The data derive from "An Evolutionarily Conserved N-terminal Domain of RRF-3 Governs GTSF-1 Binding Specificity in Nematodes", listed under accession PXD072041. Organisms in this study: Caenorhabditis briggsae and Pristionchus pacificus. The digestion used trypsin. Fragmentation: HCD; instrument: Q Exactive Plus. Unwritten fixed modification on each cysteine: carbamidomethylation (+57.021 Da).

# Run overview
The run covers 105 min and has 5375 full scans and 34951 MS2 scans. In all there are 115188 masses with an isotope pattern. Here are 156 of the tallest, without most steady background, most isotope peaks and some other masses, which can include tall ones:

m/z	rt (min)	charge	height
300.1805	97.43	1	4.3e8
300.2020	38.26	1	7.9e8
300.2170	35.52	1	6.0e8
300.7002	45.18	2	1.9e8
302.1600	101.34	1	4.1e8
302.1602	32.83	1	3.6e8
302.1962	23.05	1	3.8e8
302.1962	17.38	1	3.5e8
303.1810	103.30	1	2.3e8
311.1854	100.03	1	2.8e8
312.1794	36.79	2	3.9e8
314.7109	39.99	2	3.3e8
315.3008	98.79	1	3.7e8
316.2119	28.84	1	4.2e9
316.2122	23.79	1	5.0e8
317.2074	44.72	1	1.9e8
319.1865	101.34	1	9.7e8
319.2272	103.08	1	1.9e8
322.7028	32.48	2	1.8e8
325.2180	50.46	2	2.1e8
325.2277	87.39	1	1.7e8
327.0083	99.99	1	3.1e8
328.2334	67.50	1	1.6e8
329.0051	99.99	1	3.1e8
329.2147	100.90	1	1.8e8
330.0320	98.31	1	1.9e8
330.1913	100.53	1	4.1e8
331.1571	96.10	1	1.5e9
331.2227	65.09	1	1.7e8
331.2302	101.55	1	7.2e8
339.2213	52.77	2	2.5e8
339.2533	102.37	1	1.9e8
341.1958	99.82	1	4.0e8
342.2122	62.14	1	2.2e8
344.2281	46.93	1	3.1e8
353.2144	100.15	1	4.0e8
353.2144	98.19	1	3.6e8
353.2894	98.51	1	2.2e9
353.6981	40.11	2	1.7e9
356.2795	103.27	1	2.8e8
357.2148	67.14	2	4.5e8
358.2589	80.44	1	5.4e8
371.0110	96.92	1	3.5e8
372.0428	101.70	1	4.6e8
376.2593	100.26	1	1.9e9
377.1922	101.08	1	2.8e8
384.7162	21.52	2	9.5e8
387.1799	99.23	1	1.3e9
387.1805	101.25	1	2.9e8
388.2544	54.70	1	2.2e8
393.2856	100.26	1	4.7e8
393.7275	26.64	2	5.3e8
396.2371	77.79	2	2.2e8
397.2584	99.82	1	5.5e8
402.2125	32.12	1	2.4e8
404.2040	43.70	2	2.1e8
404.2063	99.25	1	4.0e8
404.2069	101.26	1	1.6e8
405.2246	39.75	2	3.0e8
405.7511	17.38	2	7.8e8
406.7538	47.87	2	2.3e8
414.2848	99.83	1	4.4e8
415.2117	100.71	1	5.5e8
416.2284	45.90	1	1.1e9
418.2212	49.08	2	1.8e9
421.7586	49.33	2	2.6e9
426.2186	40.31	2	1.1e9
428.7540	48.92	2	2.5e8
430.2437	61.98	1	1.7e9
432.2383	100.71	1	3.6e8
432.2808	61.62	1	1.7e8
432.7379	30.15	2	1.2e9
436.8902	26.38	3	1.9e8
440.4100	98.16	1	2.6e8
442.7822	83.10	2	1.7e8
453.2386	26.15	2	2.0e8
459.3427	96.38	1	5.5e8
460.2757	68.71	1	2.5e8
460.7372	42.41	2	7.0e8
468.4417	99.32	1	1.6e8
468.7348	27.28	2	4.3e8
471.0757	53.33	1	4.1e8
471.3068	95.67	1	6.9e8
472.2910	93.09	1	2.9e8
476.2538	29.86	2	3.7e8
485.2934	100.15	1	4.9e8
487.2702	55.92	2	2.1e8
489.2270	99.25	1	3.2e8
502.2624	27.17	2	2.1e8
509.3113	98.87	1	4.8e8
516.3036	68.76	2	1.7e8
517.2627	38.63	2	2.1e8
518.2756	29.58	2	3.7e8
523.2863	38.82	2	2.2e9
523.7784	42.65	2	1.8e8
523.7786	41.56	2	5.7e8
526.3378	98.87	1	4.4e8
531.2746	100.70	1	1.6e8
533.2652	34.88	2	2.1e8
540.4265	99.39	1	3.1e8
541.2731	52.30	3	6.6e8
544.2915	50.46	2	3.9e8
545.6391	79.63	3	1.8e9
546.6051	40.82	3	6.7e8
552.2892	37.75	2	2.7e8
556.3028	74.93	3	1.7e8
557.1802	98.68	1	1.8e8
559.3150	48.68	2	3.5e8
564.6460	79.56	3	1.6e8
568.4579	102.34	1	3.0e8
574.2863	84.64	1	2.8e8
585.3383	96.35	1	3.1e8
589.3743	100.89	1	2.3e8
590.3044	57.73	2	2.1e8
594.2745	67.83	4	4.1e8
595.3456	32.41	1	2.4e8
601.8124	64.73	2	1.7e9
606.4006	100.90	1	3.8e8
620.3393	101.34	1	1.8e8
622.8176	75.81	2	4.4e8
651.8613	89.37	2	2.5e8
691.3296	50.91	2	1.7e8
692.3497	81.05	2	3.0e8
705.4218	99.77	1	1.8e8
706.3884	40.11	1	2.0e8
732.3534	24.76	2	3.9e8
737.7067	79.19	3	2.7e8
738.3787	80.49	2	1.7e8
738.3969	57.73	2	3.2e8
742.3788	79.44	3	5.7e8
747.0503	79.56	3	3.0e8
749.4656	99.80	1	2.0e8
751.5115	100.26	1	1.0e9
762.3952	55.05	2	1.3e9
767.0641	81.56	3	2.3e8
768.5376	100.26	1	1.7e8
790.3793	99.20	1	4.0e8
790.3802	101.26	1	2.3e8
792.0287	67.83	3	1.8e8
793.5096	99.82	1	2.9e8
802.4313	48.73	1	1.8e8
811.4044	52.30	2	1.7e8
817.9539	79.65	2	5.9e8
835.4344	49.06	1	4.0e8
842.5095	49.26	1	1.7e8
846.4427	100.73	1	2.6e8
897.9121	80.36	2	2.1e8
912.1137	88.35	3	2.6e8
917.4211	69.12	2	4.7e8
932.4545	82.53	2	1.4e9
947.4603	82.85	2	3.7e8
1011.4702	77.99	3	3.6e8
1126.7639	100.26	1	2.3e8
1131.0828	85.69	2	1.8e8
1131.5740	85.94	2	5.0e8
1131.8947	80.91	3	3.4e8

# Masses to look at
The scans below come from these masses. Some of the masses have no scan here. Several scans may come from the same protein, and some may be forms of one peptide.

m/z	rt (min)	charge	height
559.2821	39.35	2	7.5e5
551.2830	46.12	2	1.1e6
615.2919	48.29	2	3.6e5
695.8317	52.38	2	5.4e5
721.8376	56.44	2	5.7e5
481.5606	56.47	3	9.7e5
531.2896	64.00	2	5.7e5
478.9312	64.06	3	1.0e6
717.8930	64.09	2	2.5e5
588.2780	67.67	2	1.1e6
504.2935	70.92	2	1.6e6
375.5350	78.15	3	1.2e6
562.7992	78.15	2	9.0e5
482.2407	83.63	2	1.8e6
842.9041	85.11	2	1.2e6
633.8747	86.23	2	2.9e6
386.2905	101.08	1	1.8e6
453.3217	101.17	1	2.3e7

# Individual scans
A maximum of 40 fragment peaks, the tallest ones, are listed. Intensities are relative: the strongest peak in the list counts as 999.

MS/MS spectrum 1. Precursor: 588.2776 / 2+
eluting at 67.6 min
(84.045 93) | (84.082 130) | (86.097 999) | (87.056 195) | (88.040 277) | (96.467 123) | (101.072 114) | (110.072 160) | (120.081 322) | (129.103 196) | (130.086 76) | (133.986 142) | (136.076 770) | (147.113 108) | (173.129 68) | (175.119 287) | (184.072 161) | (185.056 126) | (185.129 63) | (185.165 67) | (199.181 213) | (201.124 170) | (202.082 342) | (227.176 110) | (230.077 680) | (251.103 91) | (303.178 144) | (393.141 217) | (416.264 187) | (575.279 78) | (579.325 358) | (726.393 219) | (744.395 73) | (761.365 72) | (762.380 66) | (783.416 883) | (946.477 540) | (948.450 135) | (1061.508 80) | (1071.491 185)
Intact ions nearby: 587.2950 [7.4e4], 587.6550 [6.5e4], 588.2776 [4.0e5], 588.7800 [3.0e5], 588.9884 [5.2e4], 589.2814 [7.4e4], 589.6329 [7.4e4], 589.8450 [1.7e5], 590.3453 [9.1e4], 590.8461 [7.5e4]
Sequence: NDYGFYIQR - high, 99%
Protein: C-type lectin (WBGene00305223, A0A8R1Z6E8, Pristionchus pacificus)
What each peak is:
* 175.119 = y1
* 303.178 = y2
* 416.264 = y3
* 579.325 = y4
* 726.393 = y5
* 783.416 = y6
* 946.477 = y7
* 1061.508 = y8
* 230.077 = b2
* 393.141 = b3
* 87.056 = a1
* 202.082 = a2
* 84.045 = imm. Q-NH3
* 86.097 = imm. L/I
* 88.040 = imm. D
* 101.072 = imm. Q
* 120.081 = imm. F
* 136.076 = imm. Y

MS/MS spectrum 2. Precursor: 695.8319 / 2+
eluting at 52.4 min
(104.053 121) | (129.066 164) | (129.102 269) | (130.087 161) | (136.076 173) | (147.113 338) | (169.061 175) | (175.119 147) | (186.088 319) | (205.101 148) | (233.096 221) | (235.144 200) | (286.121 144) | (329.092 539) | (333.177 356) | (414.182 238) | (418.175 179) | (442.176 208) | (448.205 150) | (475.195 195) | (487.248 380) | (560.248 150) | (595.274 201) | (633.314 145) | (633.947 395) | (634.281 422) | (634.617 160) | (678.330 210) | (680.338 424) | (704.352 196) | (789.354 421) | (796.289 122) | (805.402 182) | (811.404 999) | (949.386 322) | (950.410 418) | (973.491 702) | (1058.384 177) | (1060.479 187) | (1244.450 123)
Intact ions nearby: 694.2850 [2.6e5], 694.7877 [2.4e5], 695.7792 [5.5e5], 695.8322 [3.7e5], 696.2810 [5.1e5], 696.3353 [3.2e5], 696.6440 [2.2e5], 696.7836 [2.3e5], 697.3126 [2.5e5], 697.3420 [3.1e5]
Sequence: MTANPATAACNLR - high, 99%
Protein: C-type lectin (WBGene00305223, A0A8R1Z6E8, Pristionchus pacificus)
What each peak is:
* 175.119 = y1
* 633.314 = y5
* 704.352 = y6
* 805.402 = y7
* 973.491 = y9
* 487.248 = y9^2
* 233.096 = b2
* 418.175 = b4
* 286.121 = b3-H2O
* 205.101 = a2
* 104.053 = imm. M

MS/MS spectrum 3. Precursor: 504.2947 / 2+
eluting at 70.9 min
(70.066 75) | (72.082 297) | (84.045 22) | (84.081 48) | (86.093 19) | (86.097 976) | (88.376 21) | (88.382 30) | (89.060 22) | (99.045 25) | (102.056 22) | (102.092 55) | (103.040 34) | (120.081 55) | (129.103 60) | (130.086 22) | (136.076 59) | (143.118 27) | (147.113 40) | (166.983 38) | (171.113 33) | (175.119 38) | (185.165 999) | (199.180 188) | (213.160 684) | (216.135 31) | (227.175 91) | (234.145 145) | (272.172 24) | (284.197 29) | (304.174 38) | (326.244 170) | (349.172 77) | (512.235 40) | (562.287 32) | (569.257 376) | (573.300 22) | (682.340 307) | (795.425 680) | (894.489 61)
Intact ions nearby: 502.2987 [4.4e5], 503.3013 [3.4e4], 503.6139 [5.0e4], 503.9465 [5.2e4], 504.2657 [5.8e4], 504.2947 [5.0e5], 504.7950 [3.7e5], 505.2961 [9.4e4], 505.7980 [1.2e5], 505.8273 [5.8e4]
Sequence: LVLIGYDSK - high, 99%
Protein: C-type lectin (WBGene00305223, A0A8R1Z6E8, Pristionchus pacificus)
What each peak is:
* 147.113 = y1
* 234.145 = y2
* 349.172 = y3
* 512.235 = y4
* 569.257 = y5
* 682.340 = y6
* 795.425 = y7
* 894.489 = y8
* 213.160 = b2
* 326.244 = b3
* 129.103 = y1-H2O
* 130.086 = y1-NH3
* 216.135 = y2-H2O
* 185.165 = a2
* 143.118 = internal-IG-CO
* 171.113 = internal-IG
* 199.180 = internal-LI-CO
* 227.175 = internal-LI
* 284.197 = internal-LIG
* 72.082 = imm. V
* 84.081 = imm. K-NH3
* 86.097 = imm. L/I
* 136.076 = imm. Y

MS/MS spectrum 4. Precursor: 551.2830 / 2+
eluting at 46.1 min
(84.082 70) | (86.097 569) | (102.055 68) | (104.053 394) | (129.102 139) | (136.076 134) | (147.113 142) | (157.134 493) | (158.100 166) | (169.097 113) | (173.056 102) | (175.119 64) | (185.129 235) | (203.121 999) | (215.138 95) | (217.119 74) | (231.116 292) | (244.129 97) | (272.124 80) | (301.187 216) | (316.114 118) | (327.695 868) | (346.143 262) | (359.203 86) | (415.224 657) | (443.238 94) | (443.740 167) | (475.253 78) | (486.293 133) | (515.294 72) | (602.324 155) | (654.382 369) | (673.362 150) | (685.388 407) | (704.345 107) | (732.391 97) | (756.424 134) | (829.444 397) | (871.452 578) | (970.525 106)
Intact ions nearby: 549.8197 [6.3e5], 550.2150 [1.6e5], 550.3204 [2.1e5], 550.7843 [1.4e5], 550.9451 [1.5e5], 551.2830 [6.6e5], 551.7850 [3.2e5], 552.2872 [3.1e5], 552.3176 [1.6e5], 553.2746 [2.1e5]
Sequence: MVDAPISSPGK - high, 99%
Protein: C-type lectin (WBGene00305223, A0A8R1Z6E8, Pristionchus pacificus)
What each peak is:
* 147.113 = y1
* 301.187 = y3
* 475.253 = y5
* 685.388 = y7
* 756.424 = y8
* 871.452 = y9
* 970.525 = y10
* 231.116 = b2
* 346.143 = b3
* 129.102 = y1-H2O
* 203.121 = a2
* 169.097 = internal-AP
* 272.124 = internal-SSP
* 84.082 = imm. K-NH3
* 86.097 = imm. L/I
* 104.053 = imm. M

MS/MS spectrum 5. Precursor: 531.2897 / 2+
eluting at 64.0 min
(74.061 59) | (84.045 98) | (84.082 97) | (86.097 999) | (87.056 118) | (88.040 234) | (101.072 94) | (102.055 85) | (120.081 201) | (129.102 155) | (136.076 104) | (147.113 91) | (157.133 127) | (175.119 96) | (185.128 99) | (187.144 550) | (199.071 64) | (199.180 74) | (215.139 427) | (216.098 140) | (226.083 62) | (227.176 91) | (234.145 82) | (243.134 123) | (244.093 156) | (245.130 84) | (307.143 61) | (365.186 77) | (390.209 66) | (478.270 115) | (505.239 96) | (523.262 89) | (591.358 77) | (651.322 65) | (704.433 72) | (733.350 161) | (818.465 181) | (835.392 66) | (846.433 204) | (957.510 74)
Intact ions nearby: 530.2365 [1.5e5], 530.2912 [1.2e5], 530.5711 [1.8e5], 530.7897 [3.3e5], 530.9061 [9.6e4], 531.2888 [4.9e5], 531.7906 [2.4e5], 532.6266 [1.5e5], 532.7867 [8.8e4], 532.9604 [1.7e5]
Sequence: NENLILMSK - high, 99%
Protein: C-type lectin (WBGene00305223, A0A8R1Z6E8, Pristionchus pacificus)
What each peak is:
* 147.113 = y1
* 234.145 = y2
* 365.186 = y3
* 478.270 = y4
* 591.358 = y5
* 704.433 = y6
* 244.093 = b2
* 129.102 = y1-H2O
* 226.083 = b2-H2O
* 87.056 = a1
* 216.098 = a2
* 84.045 = imm. E-H2O
* 84.082 = imm. K-NH3
* 86.097 = imm. L/I
* 102.055 = imm. E

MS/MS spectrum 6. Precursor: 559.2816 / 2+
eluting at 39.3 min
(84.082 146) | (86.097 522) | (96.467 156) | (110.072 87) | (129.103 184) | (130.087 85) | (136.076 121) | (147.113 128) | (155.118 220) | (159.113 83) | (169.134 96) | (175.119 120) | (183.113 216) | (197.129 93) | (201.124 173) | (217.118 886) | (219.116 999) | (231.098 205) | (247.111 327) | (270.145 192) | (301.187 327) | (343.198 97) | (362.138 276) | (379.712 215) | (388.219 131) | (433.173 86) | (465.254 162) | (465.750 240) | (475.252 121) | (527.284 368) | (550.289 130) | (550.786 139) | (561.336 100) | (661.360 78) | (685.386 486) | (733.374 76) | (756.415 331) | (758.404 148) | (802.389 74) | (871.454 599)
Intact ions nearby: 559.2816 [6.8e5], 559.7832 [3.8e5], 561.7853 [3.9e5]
Compared with scan 4, this peptide measures about 16.00 Da heavier. The peaks in common include that scan's y1, y3, y5, y7 and y9. Shifted by that mass: scan 4's b2 to 247.111, b3 to 362.138.
Sequence: M[+15.9949]VDAPISSPGK - high, 99%
Protein: C-type lectin (WBGene00305223, A0A8R1Z6E8, Pristionchus pacificus)
What each peak is:
* 147.113 = y1
* 301.187 = y3
* 388.219 = y4
* 475.252 = y5
* 685.386 = y7
* 343.198 = y7^2
* 871.454 = y9
* 247.111 = b2
* 362.138 = b3
* 433.173 = b4
* 129.103 = y1-H2O
* 130.087 = y1-NH3
* 183.113 = b2-CH4SO
* 219.116 = a2
* 527.284 = prec-CH4SO^2
* 201.124 = internal-IS
* 84.082 = imm. K-NH3
* 86.097 = imm. L/I

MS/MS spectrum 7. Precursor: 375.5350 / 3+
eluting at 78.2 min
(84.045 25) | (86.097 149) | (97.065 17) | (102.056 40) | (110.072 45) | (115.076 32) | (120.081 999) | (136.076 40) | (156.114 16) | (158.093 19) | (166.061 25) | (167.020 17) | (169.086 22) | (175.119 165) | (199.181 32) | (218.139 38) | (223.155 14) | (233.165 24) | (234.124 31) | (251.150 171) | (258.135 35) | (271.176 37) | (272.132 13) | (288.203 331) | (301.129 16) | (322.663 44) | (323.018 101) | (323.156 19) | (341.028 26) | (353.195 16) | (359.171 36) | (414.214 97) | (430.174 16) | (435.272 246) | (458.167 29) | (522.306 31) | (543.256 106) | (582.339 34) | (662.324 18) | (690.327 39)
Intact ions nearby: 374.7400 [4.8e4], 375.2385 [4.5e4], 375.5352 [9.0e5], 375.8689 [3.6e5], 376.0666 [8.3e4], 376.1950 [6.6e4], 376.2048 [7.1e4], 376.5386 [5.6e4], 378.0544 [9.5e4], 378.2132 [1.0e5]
Sequence: LHYEFFLR - high, 99%
Protein: C-type lectin (WBGene00305223, A0A8R1Z6E8, Pristionchus pacificus)
What each peak is:
* 175.119 = y1
* 288.203 = y2
* 435.272 = y3
* 218.139 = y3^2
* 582.339 = y4
* 251.150 = b2
* 414.214 = b3
* 543.256 = b4
* 272.132 = b4^2
* 690.327 = b5
* 158.093 = y1-NH3
* 271.176 = y2-NH3
* 223.155 = a2
* 301.129 = internal-HY
* 430.174 = internal-HYE
* 84.045 = imm. E-H2O
* 86.097 = imm. L/I
* 102.056 = imm. E
* 110.072 = imm. H
* 120.081 = imm. F
* 136.076 = imm. Y

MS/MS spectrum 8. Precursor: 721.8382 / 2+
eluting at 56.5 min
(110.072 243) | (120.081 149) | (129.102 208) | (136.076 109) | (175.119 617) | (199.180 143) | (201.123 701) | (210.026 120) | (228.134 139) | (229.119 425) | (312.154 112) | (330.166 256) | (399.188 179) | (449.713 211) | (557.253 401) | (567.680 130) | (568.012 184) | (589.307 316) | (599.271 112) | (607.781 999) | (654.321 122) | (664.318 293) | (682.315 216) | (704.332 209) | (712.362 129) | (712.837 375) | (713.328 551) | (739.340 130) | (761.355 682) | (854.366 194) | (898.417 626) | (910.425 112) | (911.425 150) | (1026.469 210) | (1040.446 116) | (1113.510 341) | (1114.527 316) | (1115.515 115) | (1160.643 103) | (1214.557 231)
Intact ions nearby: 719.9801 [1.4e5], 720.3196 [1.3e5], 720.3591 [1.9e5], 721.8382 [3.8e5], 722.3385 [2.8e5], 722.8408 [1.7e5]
Sequence: DITSQHGDWIDR - high, 99%
Protein: C-type lectin (WBGene00305223, A0A8R1Z6E8, Pristionchus pacificus)
What each peak is:
* 175.119 = y1
* 589.307 = y4
* 704.332 = y5
* 761.355 = y6
* 898.417 = y7
* 449.713 = y7^2
* 1026.469 = y8
* 1113.510 = y9
* 557.253 = y9^2
* 1214.557 = y10
* 607.781 = y10^2
* 664.318 = y11^2
* 229.119 = b2
* 330.166 = b3
* 682.315 = b6
* 739.340 = b7
* 854.366 = b8
* 1040.446 = b9
* 599.271 = y10-NH3^2
* 312.154 = b3-H2O
* 399.188 = b4-H2O
* 201.123 = a2
* 654.321 = a6
* 712.837 = prec-H2O^2
* 713.328 = prec-NH3^2
* 110.072 = imm. H

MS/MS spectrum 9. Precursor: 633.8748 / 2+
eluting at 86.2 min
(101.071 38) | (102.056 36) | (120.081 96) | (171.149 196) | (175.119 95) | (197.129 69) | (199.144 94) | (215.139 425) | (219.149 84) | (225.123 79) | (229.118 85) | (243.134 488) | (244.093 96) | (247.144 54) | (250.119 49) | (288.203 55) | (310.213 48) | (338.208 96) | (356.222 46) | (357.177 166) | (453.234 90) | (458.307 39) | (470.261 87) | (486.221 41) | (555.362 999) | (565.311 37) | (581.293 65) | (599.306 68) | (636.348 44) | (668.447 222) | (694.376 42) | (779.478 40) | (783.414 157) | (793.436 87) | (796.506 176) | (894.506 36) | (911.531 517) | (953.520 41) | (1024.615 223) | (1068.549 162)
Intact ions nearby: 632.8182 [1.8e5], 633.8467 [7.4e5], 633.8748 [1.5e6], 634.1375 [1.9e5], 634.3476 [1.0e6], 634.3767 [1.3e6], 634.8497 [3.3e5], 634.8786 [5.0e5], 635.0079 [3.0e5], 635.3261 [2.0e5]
Sequence: ELIDQLPGLIR - high, 99%
Protein: C-type lectin (WBGene00305223, A0A8R1Z6E8, Pristionchus pacificus)
What each peak is:
* 175.119 = y1
* 288.203 = y2
* 458.307 = y4
* 555.362 = y5
* 668.447 = y6
* 796.506 = y7
* 911.531 = y8
* 1024.615 = y9
* 243.134 = b2
* 356.222 = b3
* 599.306 = b5
* 779.478 = y7-NH3
* 894.506 = y8-NH3
* 225.123 = b2-H2O
* 338.208 = b3-H2O
* 453.234 = b4-H2O
* 581.293 = b5-H2O
* 694.376 = b6-H2O
* 102.056 = a1
* 215.139 = a2
* 229.118 = internal-ID
* 244.093 = internal-DQ
* 357.177 = internal-IDQ
* 470.261 = internal-LIDQ
* 101.071 = imm. Q

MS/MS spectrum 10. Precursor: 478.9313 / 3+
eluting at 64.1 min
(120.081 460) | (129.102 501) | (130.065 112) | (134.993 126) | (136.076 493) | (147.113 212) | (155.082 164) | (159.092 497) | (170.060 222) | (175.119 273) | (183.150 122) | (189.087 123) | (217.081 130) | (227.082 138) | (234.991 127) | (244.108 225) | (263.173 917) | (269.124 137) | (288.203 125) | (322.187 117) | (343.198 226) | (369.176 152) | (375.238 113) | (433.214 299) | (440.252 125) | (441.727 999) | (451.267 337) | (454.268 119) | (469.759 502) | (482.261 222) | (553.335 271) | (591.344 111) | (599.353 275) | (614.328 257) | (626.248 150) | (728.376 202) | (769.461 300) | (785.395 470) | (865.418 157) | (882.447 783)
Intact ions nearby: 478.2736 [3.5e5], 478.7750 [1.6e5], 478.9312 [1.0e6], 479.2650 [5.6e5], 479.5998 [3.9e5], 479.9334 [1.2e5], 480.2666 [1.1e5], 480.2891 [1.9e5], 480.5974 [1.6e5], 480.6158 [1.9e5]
Sequence: VKDPIPGNYYIR - high, 99%
Protein: C-type lectin (WBGene00305223, A0A8R1Z6E8, Pristionchus pacificus)
What each peak is:
* 175.119 = y1
* 288.203 = y2
* 451.267 = y3
* 614.328 = y4
* 728.376 = y5
* 785.395 = y6
* 882.447 = y7
* 441.727 = y7^2
* 343.198 = b3
* 440.252 = b4
* 553.335 = b5
* 865.418 = y7-NH3
* 433.214 = y7-NH3^2
* 155.082 = internal-PG
* 269.124 = internal-PGN
* 454.268 = internal-KDPI
* 136.076 = imm. Y

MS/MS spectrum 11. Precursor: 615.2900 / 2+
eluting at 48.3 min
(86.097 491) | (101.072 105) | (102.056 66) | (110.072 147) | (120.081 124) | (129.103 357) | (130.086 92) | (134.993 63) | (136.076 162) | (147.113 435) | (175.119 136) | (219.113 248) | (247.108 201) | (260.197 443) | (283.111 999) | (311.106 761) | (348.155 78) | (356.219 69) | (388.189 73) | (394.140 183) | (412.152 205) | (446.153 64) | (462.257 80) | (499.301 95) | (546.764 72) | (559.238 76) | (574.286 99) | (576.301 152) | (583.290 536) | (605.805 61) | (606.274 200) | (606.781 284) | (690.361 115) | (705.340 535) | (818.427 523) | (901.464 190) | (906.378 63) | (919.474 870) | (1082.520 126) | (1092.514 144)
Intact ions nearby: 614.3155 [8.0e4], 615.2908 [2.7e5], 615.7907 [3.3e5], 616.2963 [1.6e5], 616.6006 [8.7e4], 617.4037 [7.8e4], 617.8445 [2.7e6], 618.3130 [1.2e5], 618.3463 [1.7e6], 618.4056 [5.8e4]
Sequence: M[+15.9949]YTIENSDIK - high, 99%
Protein: C-type lectin (WBGene00305223, A0A8R1Z6E8, Pristionchus pacificus)
What each peak is:
* 147.113 = y1
* 260.197 = y2
* 462.257 = y4
* 576.301 = y5
* 705.340 = y6
* 818.427 = y7
* 919.474 = y8
* 311.106 = b2
* 412.152 = b3
* 129.103 = y1-H2O
* 130.086 = y1-NH3
* 901.464 = y8-H2O
* 247.108 = b2-CH4SO
* 348.155 = b3-CH4SO
* 394.140 = b3-H2O
* 283.111 = a2
* 583.290 = prec-CH4SO^2
* 606.781 = prec-NH3^2
* 446.153 = internal-ENSD
* 86.097 = imm. L/I
* 102.056 = imm. E
* 136.076 = imm. Y

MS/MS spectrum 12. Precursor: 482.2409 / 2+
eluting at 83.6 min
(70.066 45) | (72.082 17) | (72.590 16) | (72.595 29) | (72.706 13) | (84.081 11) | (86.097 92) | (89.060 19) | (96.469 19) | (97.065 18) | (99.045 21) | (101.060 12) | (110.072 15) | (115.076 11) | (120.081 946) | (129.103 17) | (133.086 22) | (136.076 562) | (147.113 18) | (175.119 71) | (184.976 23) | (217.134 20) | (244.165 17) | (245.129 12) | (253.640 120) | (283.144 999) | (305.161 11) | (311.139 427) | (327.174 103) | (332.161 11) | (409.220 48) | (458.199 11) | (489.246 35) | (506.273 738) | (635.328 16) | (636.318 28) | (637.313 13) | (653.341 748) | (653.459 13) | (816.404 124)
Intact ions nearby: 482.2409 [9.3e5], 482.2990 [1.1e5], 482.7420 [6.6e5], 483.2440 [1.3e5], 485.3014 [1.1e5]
Sequence: FYFPSFR - high, 99%
Protein: C-type lectin (WBGene00305223, A0A8R1Z6E8, Pristionchus pacificus)
What each peak is:
* 175.119 = y1
* 409.220 = y3
* 506.273 = y4
* 253.640 = y4^2
* 653.341 = y5
* 327.174 = y5^2
* 816.404 = y6
* 311.139 = b2
* 305.161 = y2-NH3
* 489.246 = y4-NH3
* 245.129 = y4-NH3^2
* 635.328 = y5-H2O
* 636.318 = y5-NH3
* 283.144 = a2
* 332.161 = internal-FPS
* 70.066 = imm. P
* 120.081 = imm. F
* 136.076 = imm. Y

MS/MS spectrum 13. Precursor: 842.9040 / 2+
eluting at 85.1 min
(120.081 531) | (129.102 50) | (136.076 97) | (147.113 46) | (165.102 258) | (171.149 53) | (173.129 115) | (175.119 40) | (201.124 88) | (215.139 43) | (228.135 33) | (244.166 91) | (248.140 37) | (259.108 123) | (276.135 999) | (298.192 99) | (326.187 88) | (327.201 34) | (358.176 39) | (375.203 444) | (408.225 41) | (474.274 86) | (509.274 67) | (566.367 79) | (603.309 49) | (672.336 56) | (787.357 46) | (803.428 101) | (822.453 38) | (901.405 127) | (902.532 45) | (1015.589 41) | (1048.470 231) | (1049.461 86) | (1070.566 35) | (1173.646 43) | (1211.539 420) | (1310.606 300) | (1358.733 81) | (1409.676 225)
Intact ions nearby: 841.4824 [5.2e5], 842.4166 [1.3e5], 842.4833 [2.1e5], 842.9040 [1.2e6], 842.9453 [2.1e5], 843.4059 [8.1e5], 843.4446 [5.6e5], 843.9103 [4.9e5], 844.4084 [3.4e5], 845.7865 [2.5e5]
Sequence: FQVVYFNDYTNFK - high, 99%
Protein: C-type lectin (WBGene00305223, A0A8R1Z6E8, Pristionchus pacificus)
What each peak is:
* 147.113 = y1
* 408.225 = y3
* 509.274 = y4
* 672.336 = y5
* 787.357 = y6
* 901.405 = y7
* 1048.470 = y8
* 1211.539 = y9
* 1310.606 = y10
* 1409.676 = y11
* 276.135 = b2
* 375.203 = b3
* 474.274 = b4
* 129.102 = y1-H2O
* 259.108 = b2-NH3
* 358.176 = b3-NH3
* 248.140 = a2
* 228.135 = internal-QV
* 327.201 = internal-QVV
* 120.081 = imm. F
* 136.076 = imm. Y

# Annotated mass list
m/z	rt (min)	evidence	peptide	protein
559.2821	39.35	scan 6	M[+15.9949]VDAPISSPGK	C-type lectin (A0A8R1Z6E8)
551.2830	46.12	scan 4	MVDAPISSPGK	C-type lectin (A0A8R1Z6E8)
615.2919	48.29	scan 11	M[+15.9949]YTIENSDIK	C-type lectin (A0A8R1Z6E8)
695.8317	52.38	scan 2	MTANPATAACNLR	C-type lectin (A0A8R1Z6E8)
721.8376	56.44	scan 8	DITSQHGDWIDR	C-type lectin (A0A8R1Z6E8)
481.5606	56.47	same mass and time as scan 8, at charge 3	DITSQHGDWIDR	C-type lectin (A0A8R1Z6E8)
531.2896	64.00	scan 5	NENLILMSK	C-type lectin (A0A8R1Z6E8)
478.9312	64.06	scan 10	VKDPIPGNYYIR	C-type lectin (A0A8R1Z6E8)
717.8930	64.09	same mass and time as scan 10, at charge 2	VKDPIPGNYYIR	C-type lectin (A0A8R1Z6E8)
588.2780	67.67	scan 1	NDYGFYIQR	C-type lectin (A0A8R1Z6E8)
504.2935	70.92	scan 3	LVLIGYDSK	C-type lectin (A0A8R1Z6E8)
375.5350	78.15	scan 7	LHYEFFLR	C-type lectin (A0A8R1Z6E8)
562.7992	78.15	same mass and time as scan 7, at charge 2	LHYEFFLR	C-type lectin (A0A8R1Z6E8)
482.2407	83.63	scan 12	FYFPSFR	C-type lectin (A0A8R1Z6E8)
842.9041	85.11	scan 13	FQVVYFNDYTNFK	C-type lectin (A0A8R1Z6E8)
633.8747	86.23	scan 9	ELIDQLPGLIR	C-type lectin (A0A8R1Z6E8)
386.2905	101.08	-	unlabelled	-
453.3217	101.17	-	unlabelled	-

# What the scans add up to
- Scans 1, 2, 3, 4, 5, 6, 7, 8, 9, 10, 11, 12 and 13: 12 peptides of C-type lectin (WBGene00305223, A0A8R1Z6E8, Pristionchus pacificus). These scans cover residues 453-465, 629-637, 672-696, 785-791, 798-814, 919-950, 955-965 and 1081-1090 of its 2181 residues.